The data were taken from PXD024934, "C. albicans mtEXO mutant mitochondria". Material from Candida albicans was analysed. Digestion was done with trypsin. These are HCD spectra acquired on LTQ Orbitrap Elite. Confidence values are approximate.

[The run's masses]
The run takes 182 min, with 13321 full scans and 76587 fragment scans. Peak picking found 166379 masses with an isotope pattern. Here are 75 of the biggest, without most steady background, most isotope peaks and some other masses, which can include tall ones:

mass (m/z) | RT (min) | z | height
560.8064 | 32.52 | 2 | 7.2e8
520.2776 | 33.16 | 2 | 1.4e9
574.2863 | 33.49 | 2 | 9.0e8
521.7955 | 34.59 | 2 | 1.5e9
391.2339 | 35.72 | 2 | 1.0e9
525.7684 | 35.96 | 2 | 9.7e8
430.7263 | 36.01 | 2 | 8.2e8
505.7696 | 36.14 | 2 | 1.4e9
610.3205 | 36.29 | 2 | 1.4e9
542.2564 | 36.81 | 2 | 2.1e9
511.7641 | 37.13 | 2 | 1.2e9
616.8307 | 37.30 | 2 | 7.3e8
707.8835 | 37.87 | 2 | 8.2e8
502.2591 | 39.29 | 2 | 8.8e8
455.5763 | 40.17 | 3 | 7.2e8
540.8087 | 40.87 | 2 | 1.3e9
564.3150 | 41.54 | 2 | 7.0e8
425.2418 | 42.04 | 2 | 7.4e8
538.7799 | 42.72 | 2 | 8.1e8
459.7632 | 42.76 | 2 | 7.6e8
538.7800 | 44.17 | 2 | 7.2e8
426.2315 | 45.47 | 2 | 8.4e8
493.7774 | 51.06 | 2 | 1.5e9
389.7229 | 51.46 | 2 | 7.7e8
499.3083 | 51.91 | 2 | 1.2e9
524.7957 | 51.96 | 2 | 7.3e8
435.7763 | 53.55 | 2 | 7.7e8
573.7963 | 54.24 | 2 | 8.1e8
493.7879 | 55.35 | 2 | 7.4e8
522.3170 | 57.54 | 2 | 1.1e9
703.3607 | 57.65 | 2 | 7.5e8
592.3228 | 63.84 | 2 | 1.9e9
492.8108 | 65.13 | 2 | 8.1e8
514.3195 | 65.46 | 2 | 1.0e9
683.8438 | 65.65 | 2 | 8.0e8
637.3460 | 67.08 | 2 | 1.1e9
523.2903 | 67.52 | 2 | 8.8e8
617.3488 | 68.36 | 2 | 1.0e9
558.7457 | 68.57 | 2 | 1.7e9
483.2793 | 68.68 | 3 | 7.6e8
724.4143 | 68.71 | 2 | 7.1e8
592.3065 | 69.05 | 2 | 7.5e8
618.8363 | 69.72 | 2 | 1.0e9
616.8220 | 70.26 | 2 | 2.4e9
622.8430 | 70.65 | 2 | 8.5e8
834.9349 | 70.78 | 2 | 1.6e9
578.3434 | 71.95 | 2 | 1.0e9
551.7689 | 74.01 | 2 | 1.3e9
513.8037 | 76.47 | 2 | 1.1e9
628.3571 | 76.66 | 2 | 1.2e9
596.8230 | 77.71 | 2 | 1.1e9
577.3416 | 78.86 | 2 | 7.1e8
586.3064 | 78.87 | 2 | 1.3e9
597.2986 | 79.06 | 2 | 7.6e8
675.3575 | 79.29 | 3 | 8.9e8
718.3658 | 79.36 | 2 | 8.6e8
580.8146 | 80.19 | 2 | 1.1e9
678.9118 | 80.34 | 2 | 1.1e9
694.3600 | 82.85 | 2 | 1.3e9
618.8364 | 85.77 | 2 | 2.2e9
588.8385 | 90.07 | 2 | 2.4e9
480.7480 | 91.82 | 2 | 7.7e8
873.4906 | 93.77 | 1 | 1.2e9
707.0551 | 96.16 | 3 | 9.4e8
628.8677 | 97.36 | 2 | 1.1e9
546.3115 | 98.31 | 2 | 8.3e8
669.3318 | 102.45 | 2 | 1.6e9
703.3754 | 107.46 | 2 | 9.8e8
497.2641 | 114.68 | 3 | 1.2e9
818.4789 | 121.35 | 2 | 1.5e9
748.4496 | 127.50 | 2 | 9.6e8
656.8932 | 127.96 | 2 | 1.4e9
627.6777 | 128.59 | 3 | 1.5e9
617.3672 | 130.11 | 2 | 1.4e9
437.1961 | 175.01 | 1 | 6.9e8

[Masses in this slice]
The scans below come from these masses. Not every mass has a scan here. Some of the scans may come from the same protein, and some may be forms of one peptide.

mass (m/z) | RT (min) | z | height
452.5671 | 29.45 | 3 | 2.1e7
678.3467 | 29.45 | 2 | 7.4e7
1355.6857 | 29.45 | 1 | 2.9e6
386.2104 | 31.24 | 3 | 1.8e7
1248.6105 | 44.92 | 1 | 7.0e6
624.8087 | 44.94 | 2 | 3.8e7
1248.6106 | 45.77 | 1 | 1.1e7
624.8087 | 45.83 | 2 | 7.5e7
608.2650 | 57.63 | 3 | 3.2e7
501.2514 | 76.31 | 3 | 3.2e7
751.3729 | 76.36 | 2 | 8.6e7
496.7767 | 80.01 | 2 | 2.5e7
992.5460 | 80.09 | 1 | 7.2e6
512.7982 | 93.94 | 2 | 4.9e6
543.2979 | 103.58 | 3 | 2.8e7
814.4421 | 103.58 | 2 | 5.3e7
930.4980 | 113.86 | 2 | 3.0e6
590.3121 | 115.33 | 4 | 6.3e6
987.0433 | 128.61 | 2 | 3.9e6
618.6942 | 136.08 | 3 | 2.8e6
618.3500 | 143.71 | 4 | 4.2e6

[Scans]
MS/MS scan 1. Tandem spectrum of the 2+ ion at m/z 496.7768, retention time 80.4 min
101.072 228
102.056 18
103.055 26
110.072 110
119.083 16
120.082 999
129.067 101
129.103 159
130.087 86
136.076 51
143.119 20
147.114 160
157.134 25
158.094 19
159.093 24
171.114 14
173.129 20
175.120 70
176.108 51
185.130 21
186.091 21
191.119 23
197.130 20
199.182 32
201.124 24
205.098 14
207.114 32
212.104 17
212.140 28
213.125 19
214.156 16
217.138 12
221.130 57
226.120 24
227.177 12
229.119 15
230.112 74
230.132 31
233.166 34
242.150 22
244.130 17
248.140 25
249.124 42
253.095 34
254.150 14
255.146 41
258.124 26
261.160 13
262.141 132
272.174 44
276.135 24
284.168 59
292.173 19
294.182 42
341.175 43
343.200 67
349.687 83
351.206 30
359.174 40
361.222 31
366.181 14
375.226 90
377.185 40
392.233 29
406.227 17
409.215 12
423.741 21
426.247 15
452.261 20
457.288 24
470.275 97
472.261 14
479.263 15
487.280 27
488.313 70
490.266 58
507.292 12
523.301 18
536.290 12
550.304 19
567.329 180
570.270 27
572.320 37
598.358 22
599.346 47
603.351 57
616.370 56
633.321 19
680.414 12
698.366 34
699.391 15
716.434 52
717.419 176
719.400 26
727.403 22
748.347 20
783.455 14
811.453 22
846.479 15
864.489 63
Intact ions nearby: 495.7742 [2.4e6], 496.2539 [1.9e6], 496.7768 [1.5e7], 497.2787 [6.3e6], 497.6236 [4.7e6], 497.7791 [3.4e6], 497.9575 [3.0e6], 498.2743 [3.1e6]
Identified fragments: 147.114 y1, 262.141 y2, 375.226 y3, 488.313 y4, 616.370 y5, 717.419 y6, 864.489 y7, 129.067 b2, 276.135 b3, 377.185 b4, 129.103 y1-H2O, 130.087 y1-NH3, 244.130 y2-H2O, 598.358 y5-H2O, 599.346 y5-NH3, 846.479 y7-H2O, 423.741 y7-H2O 2+, 258.124 b3-H2O, 359.174 b4-H2O, 101.072 a2, 248.140 a3, 199.182 LL-CO internal, 201.124 LD-CO internal, 214.156 QL-CO internal, 221.130 FT-CO internal, 227.177 LL internal, 229.119 LD internal, 242.150 QL internal, 249.124 FT internal, 343.200 TQL internal, 490.266 FTQL internal, 120.082 imm F
Proposed peptides: {"GAFTQLLDK": "99%"}
Probably co-isolated: KFGIHDLLPPTPR (3+, m/z 497.62): 175.120 y1, 272.174 y2, 470.275 y4, 567.329 y5, 680.414 y6, 698.366 b6, 811.453 b7

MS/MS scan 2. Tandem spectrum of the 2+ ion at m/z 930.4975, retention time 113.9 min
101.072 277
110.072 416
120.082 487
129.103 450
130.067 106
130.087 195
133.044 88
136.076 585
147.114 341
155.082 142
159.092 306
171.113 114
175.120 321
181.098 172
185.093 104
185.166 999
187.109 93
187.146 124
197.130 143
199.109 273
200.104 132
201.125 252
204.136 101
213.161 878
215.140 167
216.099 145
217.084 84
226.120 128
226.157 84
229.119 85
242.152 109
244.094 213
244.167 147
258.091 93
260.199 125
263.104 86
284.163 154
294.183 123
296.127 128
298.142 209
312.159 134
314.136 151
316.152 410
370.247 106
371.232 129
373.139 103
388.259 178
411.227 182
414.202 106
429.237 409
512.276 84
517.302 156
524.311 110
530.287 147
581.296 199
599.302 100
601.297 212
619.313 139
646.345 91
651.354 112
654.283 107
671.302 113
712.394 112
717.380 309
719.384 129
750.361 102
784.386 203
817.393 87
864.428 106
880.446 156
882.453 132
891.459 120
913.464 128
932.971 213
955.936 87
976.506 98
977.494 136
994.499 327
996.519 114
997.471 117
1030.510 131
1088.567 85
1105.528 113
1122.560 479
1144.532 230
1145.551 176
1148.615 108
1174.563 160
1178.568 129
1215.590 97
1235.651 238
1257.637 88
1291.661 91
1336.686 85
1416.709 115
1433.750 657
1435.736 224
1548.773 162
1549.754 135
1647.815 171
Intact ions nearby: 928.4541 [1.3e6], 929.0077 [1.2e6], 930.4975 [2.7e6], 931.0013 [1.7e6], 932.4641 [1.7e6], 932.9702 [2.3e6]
Identified fragments: 175.120 y1, 651.354 y5, 880.446 y7, 994.499 y8, 1122.560 y9, 1235.651 y10, 1336.686 y11, 1433.750 y12, 717.380 y12 2+, 1548.773 y13, 213.161 b2, 524.311 b5, 976.506 y8-H2O, 1105.528 y9-NH3, 1416.709 y12-NH3, 185.166 a2, 296.127 DPT-H2O internal, 312.159 VDP internal, 314.136 DPT internal, 411.227 VVDP internal, 101.072 imm Q, 120.082 imm F
Proposed peptides: {"LVVDPTIQNTQSLFER": "99%"}

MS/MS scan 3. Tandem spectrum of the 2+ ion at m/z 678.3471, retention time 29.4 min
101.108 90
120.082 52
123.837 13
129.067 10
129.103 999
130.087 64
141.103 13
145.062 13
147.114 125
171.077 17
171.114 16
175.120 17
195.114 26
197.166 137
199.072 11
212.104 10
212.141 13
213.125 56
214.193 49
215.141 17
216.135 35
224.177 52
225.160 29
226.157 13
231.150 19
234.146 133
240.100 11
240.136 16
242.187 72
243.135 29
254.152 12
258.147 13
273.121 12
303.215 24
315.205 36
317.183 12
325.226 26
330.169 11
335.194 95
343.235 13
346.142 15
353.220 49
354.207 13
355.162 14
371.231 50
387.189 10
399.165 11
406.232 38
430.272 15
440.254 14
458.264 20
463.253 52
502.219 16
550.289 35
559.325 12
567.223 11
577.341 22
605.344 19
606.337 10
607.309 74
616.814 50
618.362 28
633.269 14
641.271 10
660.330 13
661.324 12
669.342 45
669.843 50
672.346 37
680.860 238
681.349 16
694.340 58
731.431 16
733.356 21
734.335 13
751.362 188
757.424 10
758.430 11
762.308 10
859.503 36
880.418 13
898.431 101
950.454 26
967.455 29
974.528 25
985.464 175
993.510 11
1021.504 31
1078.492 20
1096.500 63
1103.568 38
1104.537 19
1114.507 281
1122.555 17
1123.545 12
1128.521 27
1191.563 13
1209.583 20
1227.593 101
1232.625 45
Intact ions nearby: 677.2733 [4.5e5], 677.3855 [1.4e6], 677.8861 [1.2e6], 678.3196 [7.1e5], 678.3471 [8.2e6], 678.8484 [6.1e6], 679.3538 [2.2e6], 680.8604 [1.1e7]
Identified fragments: 147.114 y1, 234.146 y2, 335.194 y3, 406.232 y4, 463.253 y5, 550.289 y6, 607.309 y7, 694.340 y8, 751.362 y9, 898.431 y10, 985.464 y11, 1114.507 y12, 1227.593 y13, 242.187 b2, 371.231 b3, 458.264 b4, 950.454 b10, 1021.504 b11, 1122.555 b12, 1209.583 b13, 129.103 y1-H2O, 130.087 y1-NH3, 216.135 y2-H2O, 317.183 y3-H2O, 733.356 y9-H2O, 734.335 y9-NH3, 880.418 y10-H2O, 967.455 y11-H2O, 1096.500 y12-H2O, 224.177 b2-H2O, 225.160 b2-NH3, 353.220 b3-H2O, 354.207 b3-NH3, 440.254 b4-H2O, 1104.537 b12-H2O, 1191.563 b13-H2O, 101.108 a1, 214.193 a2, 343.235 a3, 430.272 a4, 993.510 a11, 669.342 prec-H2O 2+, 129.067 GA internal, 145.062 GS internal, 215.141 IE-CO internal, 243.135 IE internal, 273.121 GSGA internal, 330.169 IES internal, 120.082 imm F, 669.843 prec-H2O 2+ isotope
Proposed peptides: {"KIESFGSGSGATSK": "99%"}

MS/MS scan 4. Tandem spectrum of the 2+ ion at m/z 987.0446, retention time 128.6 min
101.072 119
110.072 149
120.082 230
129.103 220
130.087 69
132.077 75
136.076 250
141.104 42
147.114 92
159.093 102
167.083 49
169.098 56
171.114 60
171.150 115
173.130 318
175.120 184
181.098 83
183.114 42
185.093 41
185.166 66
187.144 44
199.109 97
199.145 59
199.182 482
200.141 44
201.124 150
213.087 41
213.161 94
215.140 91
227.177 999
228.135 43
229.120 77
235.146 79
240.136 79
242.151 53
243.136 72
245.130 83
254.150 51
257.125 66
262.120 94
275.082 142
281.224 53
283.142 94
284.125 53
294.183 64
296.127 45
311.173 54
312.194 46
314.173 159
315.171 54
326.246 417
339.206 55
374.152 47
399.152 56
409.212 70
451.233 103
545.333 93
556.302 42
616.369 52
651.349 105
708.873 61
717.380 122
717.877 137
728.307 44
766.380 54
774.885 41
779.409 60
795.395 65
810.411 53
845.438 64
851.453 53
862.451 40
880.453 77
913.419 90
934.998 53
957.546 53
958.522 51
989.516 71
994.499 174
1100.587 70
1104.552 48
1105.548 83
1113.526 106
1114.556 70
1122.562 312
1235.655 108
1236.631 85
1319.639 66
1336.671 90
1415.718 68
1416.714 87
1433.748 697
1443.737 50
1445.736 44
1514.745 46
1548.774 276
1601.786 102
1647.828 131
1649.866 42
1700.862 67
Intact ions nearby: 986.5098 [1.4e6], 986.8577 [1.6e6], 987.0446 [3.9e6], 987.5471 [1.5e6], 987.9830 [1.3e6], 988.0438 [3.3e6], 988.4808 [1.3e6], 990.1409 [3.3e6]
Against scan 2, this peptide measures about 113.09 Da heavier. Recurring here: that scan's y5, y7, y8, y9, y10, y12, y12 2+ and y13.
Identified fragments: 175.120 y1, 451.233 y3, 651.349 y5, 779.409 y6, 880.453 y7, 994.499 y8, 1122.562 y9, 1235.655 y10, 1433.748 y12, 717.380 y12 2+, 1548.774 y13, 774.885 y13 2+, 1647.828 y14, 227.177 b2, 326.246 b3, 862.451 y7-H2O, 1104.552 y9-H2O, 1416.714 y12-NH3, 766.380 y13-NH3 2+, 199.182 a2, 171.114 PT-CO internal, 171.150 VV-CO internal, 173.130 SL-CO internal, 181.098 PT-H2O internal, 183.114 SL-H2O internal, 185.093 DP-CO internal, 185.166 LV-CO internal, 187.144 TI-CO internal, 199.109 PT internal, 199.145 VV internal, 201.124 SL internal, 213.087 DP internal, 213.161 LV internal, 215.140 TI internal, 242.151 IQ internal, 294.183 PTI-H2O internal, 312.194 PTI internal, 314.173 VVD internal, 101.072 imm Q, 120.082 imm F, 717.877 y12 2+ isotope
Proposed peptides: {"LLVVDPTIQNTQSLFER": "99%"}

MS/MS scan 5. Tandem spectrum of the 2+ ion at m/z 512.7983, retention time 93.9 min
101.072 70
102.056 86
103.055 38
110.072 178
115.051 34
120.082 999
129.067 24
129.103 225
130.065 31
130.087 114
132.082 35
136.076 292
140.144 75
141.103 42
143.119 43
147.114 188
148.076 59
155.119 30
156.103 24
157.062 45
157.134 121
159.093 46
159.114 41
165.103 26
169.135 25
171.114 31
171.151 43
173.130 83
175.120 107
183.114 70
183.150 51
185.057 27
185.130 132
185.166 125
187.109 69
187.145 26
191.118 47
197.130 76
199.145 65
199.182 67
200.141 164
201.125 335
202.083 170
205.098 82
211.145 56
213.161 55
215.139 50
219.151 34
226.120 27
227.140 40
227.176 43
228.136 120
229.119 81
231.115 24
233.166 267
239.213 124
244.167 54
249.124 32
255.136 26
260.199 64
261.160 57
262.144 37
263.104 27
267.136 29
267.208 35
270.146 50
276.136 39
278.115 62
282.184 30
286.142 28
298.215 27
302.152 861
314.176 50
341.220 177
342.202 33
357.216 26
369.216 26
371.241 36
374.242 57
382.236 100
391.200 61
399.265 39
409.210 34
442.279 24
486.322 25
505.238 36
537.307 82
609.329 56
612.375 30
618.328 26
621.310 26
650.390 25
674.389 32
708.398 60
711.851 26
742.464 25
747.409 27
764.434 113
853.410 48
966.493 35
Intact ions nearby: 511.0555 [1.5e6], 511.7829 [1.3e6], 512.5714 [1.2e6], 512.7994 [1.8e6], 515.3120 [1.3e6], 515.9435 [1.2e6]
Identified fragments: 147.114 y1, 260.199 y2, 374.242 y3, 537.307 y4, 650.390 y5, 764.434 y6, 261.160 b2, 129.103 y1-H2O, 130.087 y1-NH3, 357.216 y3-NH3, 747.409 y6-NH3, 233.166 a2, 341.220 INI internal, 391.200 NIY internal, 120.082 imm F, 136.076 imm Y
Proposed peptides: {"FINIYNLK": "99%"}

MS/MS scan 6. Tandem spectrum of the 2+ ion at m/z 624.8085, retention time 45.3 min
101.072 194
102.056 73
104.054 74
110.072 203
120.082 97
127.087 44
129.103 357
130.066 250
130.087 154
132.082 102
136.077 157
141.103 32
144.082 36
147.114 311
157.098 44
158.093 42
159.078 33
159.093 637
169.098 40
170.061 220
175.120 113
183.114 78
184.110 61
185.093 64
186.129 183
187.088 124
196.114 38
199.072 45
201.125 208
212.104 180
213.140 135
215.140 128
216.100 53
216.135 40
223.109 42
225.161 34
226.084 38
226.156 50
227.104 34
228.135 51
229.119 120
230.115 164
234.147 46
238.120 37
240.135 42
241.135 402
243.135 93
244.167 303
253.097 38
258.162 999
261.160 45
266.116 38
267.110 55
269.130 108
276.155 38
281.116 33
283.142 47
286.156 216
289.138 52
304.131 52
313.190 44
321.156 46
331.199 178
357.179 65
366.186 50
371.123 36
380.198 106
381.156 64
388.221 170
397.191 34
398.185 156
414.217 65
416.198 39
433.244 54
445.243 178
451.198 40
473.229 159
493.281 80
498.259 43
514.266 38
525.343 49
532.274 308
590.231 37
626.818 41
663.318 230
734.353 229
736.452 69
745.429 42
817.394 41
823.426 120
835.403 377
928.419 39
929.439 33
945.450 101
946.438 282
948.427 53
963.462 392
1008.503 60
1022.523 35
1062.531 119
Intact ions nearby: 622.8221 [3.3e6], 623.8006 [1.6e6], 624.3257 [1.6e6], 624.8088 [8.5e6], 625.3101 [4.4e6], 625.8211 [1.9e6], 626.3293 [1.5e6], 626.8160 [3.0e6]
Identified fragments: 147.114 y1, 234.147 y2, 331.199 y3, 388.221 y4, 445.243 y5, 532.274 y6, 663.318 y7, 734.353 y8, 835.403 y9, 963.462 y10, 1062.531 y11, 286.156 b2, 414.217 b3, 129.103 y1-H2O, 130.087 y1-NH3, 216.135 y2-H2O, 313.190 y3-H2O, 514.266 y6-H2O, 817.394 y9-H2O, 945.450 y10-H2O, 946.438 y10-NH3, 473.229 y10-H2O 2+, 397.191 b3-NH3, 258.162 a2, 157.098 PS-CO internal, 185.093 PS internal, 212.104 GGP internal, 228.135 VQ internal, 230.115 QT internal, 101.072 imm Q, 104.054 imm M, 159.093 imm W
Proposed peptides: {"WVQTAMSGGPSK": "99%"}

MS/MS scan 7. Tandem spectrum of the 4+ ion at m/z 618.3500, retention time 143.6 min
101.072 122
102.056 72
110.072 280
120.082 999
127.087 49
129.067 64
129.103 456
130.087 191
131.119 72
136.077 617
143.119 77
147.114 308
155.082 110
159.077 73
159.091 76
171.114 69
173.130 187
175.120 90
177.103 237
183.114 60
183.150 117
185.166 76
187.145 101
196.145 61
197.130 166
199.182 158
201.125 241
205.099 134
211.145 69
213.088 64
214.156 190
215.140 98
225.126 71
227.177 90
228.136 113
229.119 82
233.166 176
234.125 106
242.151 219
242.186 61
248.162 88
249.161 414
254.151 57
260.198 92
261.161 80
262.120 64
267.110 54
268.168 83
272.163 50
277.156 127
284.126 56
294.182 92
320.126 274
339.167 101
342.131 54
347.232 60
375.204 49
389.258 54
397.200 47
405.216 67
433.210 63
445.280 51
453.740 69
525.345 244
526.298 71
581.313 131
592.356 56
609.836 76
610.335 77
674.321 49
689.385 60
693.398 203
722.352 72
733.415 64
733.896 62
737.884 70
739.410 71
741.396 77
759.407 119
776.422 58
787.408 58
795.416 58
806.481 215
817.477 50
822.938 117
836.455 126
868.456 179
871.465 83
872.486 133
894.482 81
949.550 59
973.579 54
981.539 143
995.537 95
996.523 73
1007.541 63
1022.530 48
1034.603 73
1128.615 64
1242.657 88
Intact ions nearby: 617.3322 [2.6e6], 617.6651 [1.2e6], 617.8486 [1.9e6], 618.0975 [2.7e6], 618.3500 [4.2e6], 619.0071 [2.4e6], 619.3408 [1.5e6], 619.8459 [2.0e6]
Identified fragments: 147.114 y1, 260.198 y2, 526.298 y4, 739.410 y6, 868.456 y7, 981.539 y8, 1128.615 y9, 1242.657 y10, 242.186 b2, 389.258 b3, 759.407 b7, 872.486 b8, 129.103 y1-H2O, 130.087 y1-NH3, 733.896 y12-NH3 2+, 741.396 b7-H2O, 254.151 ASI-H2O internal, 272.163 ASI internal, 284.126 PDA internal, 375.204 INF internal, 101.072 imm Q, 102.056 imm E, 110.072 imm H, 120.082 imm F
Proposed peptides: {"IKFPDASILQINFIENVHEIK selected as M+2": "99%"}

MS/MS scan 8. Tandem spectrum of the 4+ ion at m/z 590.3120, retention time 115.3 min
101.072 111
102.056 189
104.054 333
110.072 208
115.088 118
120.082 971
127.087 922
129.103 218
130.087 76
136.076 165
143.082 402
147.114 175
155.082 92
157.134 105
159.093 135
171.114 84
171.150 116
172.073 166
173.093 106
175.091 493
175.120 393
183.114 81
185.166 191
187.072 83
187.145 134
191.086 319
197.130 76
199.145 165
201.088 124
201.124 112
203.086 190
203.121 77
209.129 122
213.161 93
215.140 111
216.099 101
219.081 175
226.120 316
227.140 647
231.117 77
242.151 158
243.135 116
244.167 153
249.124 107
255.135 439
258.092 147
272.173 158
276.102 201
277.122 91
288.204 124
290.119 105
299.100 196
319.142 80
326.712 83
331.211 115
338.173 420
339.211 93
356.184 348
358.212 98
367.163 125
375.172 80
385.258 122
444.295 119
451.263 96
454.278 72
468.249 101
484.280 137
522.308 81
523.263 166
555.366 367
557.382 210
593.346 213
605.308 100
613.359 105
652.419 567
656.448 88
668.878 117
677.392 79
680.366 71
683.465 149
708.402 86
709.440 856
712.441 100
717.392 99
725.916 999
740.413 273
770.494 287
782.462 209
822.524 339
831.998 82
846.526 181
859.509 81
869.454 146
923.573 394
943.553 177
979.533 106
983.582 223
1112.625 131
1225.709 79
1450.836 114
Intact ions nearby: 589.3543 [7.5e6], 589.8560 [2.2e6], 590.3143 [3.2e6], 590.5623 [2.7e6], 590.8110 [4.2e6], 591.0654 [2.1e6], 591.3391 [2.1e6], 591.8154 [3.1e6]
Identified fragments: 175.120 y1, 555.366 y5, 683.465 y6, 846.526 y7, 983.582 y8, 1112.625 y9, 1225.709 y10, 613.359 y10 2+, 677.392 y11 2+, 1450.836 y12, 725.916 y12 2+, 484.280 y12 3+, 782.462 y13 2+, 831.998 y14 2+, 203.086 b2, 290.119 b3, 668.878 y11-NH3 2+, 175.091 a2, 258.092 SMG-H2O internal, 276.102 SMG internal, 375.172 GSMV internal, 468.249 PQLE internal, 605.308 PQLEH internal, 101.072 imm Q, 102.056 imm E, 104.054 imm M, 110.072 imm H, 136.076 imm Y
Proposed peptides: {"AMSMGSMVLPQLEHYKPLVAR": "99%"}

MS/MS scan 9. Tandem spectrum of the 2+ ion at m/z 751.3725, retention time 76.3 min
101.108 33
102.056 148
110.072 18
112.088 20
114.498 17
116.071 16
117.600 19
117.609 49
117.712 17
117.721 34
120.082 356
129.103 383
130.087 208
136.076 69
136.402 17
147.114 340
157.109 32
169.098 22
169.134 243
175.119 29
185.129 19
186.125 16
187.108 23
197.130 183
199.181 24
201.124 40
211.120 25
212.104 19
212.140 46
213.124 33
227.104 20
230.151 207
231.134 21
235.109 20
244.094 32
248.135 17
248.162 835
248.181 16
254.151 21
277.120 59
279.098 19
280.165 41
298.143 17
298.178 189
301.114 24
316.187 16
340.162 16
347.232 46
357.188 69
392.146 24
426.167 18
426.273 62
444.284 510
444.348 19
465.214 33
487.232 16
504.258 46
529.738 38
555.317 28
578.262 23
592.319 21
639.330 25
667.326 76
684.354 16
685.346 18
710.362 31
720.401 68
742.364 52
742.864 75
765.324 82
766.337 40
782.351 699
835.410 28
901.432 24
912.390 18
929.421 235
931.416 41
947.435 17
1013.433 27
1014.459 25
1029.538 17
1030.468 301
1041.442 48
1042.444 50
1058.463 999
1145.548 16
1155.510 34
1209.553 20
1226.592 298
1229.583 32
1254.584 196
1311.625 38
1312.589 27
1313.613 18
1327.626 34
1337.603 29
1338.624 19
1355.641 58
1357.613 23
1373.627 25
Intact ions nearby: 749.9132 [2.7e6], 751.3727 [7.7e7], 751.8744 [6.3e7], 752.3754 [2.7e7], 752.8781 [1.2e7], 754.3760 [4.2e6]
Identified fragments: 147.114 y1, 248.162 y2, 347.232 y3, 444.284 y4, 720.401 y6, 1145.548 y9, 357.188 b3, 504.258 b4, 667.326 b5, 782.351 b6, 929.421 b7, 465.214 b7 2+, 1058.463 b8, 529.738 b8 2+, 1155.510 b9, 578.262 b9 2+, 1254.584 b10, 1355.641 b11, 129.103 y1-H2O, 130.087 y1-NH3, 230.151 y2-H2O, 231.134 y2-NH3, 426.273 y4-H2O, 555.317 y5-H2O, 1327.626 y11-H2O, 211.120 b2-NH3, 340.162 b3-NH3, 487.232 b4-NH3, 765.324 b6-NH3, 912.390 b7-NH3, 1041.442 b8-NH3, 639.330 a5, 901.432 a7, 1030.468 a8, 1226.592 a10, 742.364 prec-H2O 2+, 742.864 prec-NH3 2+, 169.134 PV-CO internal, 197.130 PV internal, 201.124 VT internal, 227.104 EP internal, 277.120 EF internal, 279.098 YD internal, 280.165 PVT-H2O internal, 298.178 PVT internal, 392.146 DFE internal, 426.167 FYD internal, 101.108 imm K, 102.056 imm E, 112.088 imm R-NH3, 120.082 imm F, 136.076 imm Y, 1042.444 b8-NH3 isotope
Proposed peptides: {"RAEFYDFEPVTK": "99%"}

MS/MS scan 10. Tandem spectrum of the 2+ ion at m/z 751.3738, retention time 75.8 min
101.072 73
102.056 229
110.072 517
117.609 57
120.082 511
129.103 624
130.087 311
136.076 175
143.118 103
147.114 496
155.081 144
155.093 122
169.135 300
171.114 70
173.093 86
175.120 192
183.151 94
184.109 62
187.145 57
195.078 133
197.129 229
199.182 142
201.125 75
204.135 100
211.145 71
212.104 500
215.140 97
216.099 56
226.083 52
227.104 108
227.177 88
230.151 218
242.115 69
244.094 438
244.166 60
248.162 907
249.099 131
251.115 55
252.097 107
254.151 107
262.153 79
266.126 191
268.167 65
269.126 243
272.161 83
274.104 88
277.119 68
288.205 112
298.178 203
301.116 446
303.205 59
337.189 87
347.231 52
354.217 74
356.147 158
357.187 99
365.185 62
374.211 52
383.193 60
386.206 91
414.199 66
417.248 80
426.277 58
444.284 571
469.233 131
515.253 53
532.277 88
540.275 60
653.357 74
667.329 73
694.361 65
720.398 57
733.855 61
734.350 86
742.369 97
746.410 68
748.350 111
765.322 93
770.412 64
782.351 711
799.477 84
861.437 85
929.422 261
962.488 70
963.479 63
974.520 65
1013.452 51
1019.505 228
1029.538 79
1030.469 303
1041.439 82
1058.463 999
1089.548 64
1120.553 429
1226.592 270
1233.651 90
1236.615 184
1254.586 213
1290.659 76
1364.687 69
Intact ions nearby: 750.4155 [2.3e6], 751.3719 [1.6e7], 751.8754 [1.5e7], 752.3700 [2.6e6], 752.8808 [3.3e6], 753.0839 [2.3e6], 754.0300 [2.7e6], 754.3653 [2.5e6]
Same precursor as scan 9. Shared peaks include scan 9's b7, b8, b10, y1, y2, y3, y4 and y6.
Identified fragments: 147.114 y1, 248.162 y2, 347.231 y3, 444.284 y4, 720.398 y6, 357.187 b3, 667.329 b5, 782.351 b6, 929.422 b7, 1058.463 b8, 1254.586 b10, 129.103 y1-H2O, 130.087 y1-NH3, 230.151 y2-H2O, 426.277 y4-H2O, 765.322 b6-NH3, 1041.439 b8-NH3, 1030.469 a8, 1226.592 a10, 742.369 prec-H2O 2+, 298.178 PVT internal, 102.056 imm E, 120.082 imm F, 136.076 imm Y
Proposed peptides: {"RAEFYDFEPVTK": "99%"}
Probably co-isolated: HQFDEVLLEESR (2+, m/z 751.37): 175.120 y1, 262.153 y2, 266.126 b2, 746.410 y6, 974.520 y8, 1089.548 y9, 1236.615 y10

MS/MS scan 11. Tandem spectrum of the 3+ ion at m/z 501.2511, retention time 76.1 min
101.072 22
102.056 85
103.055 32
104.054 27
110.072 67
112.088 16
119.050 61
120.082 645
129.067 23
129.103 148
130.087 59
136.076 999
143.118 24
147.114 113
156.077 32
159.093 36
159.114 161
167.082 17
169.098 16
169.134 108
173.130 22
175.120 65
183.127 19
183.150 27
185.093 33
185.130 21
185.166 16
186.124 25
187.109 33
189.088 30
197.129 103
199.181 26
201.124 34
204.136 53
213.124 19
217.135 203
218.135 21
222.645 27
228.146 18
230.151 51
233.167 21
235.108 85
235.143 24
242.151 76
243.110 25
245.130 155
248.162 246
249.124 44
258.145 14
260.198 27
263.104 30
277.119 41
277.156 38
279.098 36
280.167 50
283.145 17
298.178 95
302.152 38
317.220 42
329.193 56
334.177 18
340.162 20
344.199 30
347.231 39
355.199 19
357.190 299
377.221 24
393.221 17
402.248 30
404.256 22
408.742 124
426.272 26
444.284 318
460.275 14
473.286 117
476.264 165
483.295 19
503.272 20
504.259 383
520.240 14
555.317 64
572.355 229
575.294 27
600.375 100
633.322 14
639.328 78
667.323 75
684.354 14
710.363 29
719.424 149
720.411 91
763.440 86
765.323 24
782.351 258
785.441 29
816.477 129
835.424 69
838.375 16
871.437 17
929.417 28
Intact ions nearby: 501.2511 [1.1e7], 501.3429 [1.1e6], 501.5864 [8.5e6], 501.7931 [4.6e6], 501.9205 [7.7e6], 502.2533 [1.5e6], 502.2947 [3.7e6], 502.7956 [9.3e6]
The same neutral mass as scan 9, in a different charge state and at about the same time. Recurring here: that scan's b4, b5, b6, b7, y1, y2, y3 and y4.
Identified fragments: 147.114 y1, 248.162 y2, 347.231 y3, 444.284 y4, 222.645 y4 2+, 835.424 y7, 228.146 b2, 357.190 b3, 504.259 b4, 667.323 b5, 782.351 b6, 929.417 b7, 129.103 y1-H2O, 130.087 y1-NH3, 230.151 y2-H2O, 426.272 y4-H2O, 555.317 y5-H2O, 340.162 b3-NH3, 765.323 b6-NH3, 329.193 a3, 476.264 a4, 639.328 a5, 169.134 PV-CO internal, 173.130 VT-CO internal, 197.129 PV internal, 201.124 VT internal, 235.108 DF-CO internal, 249.124 EF-CO internal, 263.104 DF internal, 277.119 EF internal, 279.098 YD internal, 280.167 PVT-H2O internal, 298.178 PVT internal, 102.056 imm E, 112.088 imm R-NH3, 120.082 imm F, 136.076 imm Y
Proposed peptides: {"RAEFYDFEPVTK": "99%"}

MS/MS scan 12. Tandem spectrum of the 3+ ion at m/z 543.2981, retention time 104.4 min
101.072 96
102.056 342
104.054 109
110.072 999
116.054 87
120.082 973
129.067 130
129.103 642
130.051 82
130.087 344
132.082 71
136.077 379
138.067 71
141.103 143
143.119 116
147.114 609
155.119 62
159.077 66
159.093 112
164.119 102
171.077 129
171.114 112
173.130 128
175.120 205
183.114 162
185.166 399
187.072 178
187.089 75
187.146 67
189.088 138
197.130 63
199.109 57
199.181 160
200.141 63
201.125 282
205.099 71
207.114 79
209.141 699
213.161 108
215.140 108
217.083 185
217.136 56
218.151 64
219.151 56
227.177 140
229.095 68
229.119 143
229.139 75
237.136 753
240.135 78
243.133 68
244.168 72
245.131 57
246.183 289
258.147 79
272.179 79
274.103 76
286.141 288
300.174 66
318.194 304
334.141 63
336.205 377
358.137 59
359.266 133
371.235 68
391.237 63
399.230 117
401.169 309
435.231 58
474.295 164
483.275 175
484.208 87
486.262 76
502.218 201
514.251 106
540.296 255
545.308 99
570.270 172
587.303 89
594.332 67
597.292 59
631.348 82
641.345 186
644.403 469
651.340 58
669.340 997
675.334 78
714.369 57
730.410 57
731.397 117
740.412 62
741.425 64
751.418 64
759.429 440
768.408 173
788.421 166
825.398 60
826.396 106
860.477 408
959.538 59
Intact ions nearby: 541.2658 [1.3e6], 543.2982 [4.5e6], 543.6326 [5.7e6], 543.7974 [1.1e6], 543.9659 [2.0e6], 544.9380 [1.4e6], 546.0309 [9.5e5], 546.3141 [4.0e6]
Identified fragments: 147.114 y1, 246.183 y2, 359.266 y3, 474.295 y4, 644.403 y6, 759.429 y7, 860.477 y8, 959.538 y9, 237.136 b2, 336.205 b3, 483.275 b4, 540.296 b5, 669.340 b6, 768.408 b7, 435.231 b8 2+, 129.103 y1-H2O, 130.087 y1-NH3, 229.139 y4-NH3 2+, 741.425 y7-H2O, 318.194 b3-H2O, 209.141 a2, 641.345 a6, 740.412 a7, 143.119 GL-CO internal, 159.077 GE-CO internal, 171.114 GL internal, 173.130 VT-CO internal, 183.114 VT-H2O internal, 185.166 IV-CO internal, 187.072 GE internal, 189.088 TD-CO internal, 201.125 VT internal, 205.099 FG internal, 213.161 IV internal, 217.083 TD internal, 229.119 EV internal, 274.103 TDG internal, 286.141 GEV internal, 334.141 FGE internal, 399.230 GLDI internal, 401.169 DGLD internal, 102.056 imm E, 110.072 imm H, 120.082 imm F
Proposed peptides: {"HVVFGEVTDGLDIVK": "99%"}

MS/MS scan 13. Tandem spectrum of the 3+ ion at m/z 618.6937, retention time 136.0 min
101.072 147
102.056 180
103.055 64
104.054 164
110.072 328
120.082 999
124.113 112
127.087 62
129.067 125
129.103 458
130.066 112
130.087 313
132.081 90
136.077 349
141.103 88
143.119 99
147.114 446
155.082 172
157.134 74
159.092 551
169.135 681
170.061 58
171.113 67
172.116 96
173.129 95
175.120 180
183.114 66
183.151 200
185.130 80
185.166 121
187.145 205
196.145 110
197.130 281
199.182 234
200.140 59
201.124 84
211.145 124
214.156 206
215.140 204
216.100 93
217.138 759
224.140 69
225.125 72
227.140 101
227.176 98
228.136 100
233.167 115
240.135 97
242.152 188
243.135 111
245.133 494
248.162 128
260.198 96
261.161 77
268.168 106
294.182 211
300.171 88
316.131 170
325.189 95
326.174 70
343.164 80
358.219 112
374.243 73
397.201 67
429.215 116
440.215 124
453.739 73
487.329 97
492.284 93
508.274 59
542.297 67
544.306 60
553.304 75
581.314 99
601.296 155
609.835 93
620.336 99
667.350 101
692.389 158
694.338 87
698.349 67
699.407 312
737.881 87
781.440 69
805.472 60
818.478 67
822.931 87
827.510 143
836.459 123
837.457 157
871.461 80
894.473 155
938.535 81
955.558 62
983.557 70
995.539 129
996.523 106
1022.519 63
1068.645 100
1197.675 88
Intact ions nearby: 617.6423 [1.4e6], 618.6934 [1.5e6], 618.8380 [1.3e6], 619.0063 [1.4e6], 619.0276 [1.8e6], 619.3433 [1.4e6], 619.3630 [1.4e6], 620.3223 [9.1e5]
Identified fragments: 147.114 y1, 260.198 y2, 374.243 y3, 487.329 y4, 699.407 y6, 827.510 y7, 955.558 y8, 1068.645 y9, 1197.675 y10, 692.389 y11 2+, 805.472 y13 2+, 245.133 b2, 358.219 b3, 129.103 y1-H2O, 130.087 y1-NH3, 938.535 y8-NH3, 217.138 a2, 326.174 PDL internal, 343.164 DLN internal, 429.215 IWE internal, 440.215 PDLN internal, 542.297 LIWE internal, 553.304 PDLNL internal, 101.072 imm Q, 102.056 imm E, 104.054 imm M, 159.092 imm W
Proposed peptides: {"IMLIWELQKPDLNLK": "99%"}

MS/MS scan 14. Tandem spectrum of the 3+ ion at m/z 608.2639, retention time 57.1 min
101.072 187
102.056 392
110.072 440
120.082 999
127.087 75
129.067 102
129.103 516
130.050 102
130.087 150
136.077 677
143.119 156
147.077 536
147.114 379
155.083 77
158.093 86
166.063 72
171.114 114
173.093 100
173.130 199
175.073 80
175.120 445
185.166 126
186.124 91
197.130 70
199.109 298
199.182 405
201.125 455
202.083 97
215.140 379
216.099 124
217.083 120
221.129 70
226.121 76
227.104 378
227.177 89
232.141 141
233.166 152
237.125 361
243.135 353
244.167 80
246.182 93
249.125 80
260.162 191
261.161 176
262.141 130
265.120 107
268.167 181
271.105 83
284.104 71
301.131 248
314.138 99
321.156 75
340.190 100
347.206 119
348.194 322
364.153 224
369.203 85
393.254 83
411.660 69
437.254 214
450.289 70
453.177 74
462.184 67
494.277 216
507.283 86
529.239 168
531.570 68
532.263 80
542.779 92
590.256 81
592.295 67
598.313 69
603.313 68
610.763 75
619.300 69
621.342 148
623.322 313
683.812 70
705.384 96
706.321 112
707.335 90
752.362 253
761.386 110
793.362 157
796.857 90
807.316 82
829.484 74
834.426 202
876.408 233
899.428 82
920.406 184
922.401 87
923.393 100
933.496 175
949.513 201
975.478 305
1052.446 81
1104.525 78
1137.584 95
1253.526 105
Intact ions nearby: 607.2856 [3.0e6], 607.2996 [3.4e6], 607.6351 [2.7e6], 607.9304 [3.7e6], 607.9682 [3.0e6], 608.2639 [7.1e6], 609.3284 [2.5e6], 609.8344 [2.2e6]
Identified fragments: -
Proposed peptides: not identified

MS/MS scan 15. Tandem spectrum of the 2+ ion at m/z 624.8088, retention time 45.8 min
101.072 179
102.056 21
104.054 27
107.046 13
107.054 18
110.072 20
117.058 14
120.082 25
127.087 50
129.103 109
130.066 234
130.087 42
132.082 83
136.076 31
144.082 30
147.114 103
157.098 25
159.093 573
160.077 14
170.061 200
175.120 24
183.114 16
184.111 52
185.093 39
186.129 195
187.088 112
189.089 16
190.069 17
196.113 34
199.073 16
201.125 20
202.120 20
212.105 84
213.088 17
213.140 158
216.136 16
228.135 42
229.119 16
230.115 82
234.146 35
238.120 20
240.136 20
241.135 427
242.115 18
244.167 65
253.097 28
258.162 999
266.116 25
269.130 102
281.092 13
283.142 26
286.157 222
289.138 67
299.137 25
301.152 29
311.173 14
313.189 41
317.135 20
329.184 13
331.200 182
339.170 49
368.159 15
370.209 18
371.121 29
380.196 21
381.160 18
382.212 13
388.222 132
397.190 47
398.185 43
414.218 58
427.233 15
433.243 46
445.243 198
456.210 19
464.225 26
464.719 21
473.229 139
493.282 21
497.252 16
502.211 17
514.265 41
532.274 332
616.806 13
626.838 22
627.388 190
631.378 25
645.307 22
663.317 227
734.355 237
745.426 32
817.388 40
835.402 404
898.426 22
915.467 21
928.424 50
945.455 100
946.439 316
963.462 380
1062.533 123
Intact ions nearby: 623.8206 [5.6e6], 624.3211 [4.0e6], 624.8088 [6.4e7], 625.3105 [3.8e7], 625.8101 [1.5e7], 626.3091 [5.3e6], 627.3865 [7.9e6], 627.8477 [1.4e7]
Same precursor as scan 6. Recurring here: scan 6's y4, y5, y6, y7, y8, y9, y10 and y11.
Identified fragments: 147.114 y1, 234.146 y2, 331.200 y3, 388.222 y4, 445.243 y5, 532.274 y6, 663.317 y7, 734.355 y8, 835.402 y9, 963.462 y10, 1062.533 y11, 286.157 b2, 414.218 b3, 129.103 y1-H2O, 130.087 y1-NH3, 216.136 y2-H2O, 313.189 y3-H2O, 370.209 y4-H2O, 427.233 y5-H2O, 514.265 y6-H2O, 645.307 y7-H2O, 817.388 y9-H2O, 945.455 y10-H2O, 946.439 y10-NH3, 473.229 y10-H2O 2+, 397.190 b3-NH3, 497.252 b4-H2O, 258.162 a2, 157.098 PS-CO internal, 185.093 PS internal, 202.120 QT-CO internal, 212.105 GGP internal, 228.135 VQ internal, 230.115 QT internal, 242.115 GPS internal, 283.142 QTA-H2O internal, 299.137 SGGP internal, 301.152 QTA internal, 311.173 VQT-H2O internal, 329.184 VQT internal, 101.072 imm Q, 104.054 imm M, 159.093 imm W
Proposed peptides: {"WVQTAMSGGPSK": "99%"}

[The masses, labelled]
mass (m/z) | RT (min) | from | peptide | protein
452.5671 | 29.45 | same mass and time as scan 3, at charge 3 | KIESFGSGSGATSK | CYP1
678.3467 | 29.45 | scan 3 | KIESFGSGSGATSK | CYP1
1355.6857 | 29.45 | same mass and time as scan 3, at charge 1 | KIESFGSGSGATSK | CYP1
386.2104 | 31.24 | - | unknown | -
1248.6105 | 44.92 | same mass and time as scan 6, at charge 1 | WVQTAMSGGPSK | NUO3
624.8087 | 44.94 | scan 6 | WVQTAMSGGPSK | NUO3
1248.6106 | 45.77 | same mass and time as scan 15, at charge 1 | WVQTAMSGGPSK | NUO3
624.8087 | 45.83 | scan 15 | WVQTAMSGGPSK | NUO3
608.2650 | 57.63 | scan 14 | unknown | -
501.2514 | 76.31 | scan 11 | RAEFYDFEPVTK | NUO3
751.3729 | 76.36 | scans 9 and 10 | RAEFYDFEPVTK | NUO3
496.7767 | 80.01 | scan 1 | GAFTQLLDK | NUO3
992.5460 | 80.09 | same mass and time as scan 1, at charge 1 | GAFTQLLDK | NUO3
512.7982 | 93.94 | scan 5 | FINIYNLK | TUG ubiquitin-like domain-containing protein (Q59YG7)
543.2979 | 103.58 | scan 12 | HVVFGEVTDGLDIVK | CYP1
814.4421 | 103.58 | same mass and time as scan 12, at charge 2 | HVVFGEVTDGLDIVK | CYP1
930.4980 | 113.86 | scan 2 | LVVDPTIQNTQSLFER | NUO3
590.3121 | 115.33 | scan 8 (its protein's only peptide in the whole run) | AMSMGSMVLPQLEHYKPLVAR | GET2 (rests on one peptide)
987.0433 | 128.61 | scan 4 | LLVVDPTIQNTQSLFER | NUO3
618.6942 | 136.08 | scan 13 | IMLIWELQKPDLNLK | TUG ubiquitin-like domain-containing protein (Q59YG7)
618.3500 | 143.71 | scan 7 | IKFPDASILQINFIENVHEIK selected as M+2 | TUG ubiquitin-like domain-containing protein (Q59YG7)

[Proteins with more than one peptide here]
- Scans 1, 2, 4, 6, 9, 10, 11 and 15: 5 peptides of Uncharacterized protein (NUO3, A0A1D8PPB2). These scans cover residues 19-30, 50-66, 78-89 and 96-104 of its 110 residues.
- Scans 3 and 12: 2 peptides of Peptidyl-prolyl cis-trans isomerase (CYP1, P22011). These scans cover residues 124-152 of its 162 residues.
- Scans 5, 7 and 13: 3 peptides of TUG ubiquitin-like domain-containing protein (CAALFM_C209930WA, Q59YG7). These scans cover residues 425-445, 461-468 and 499-513 of its 583 residues.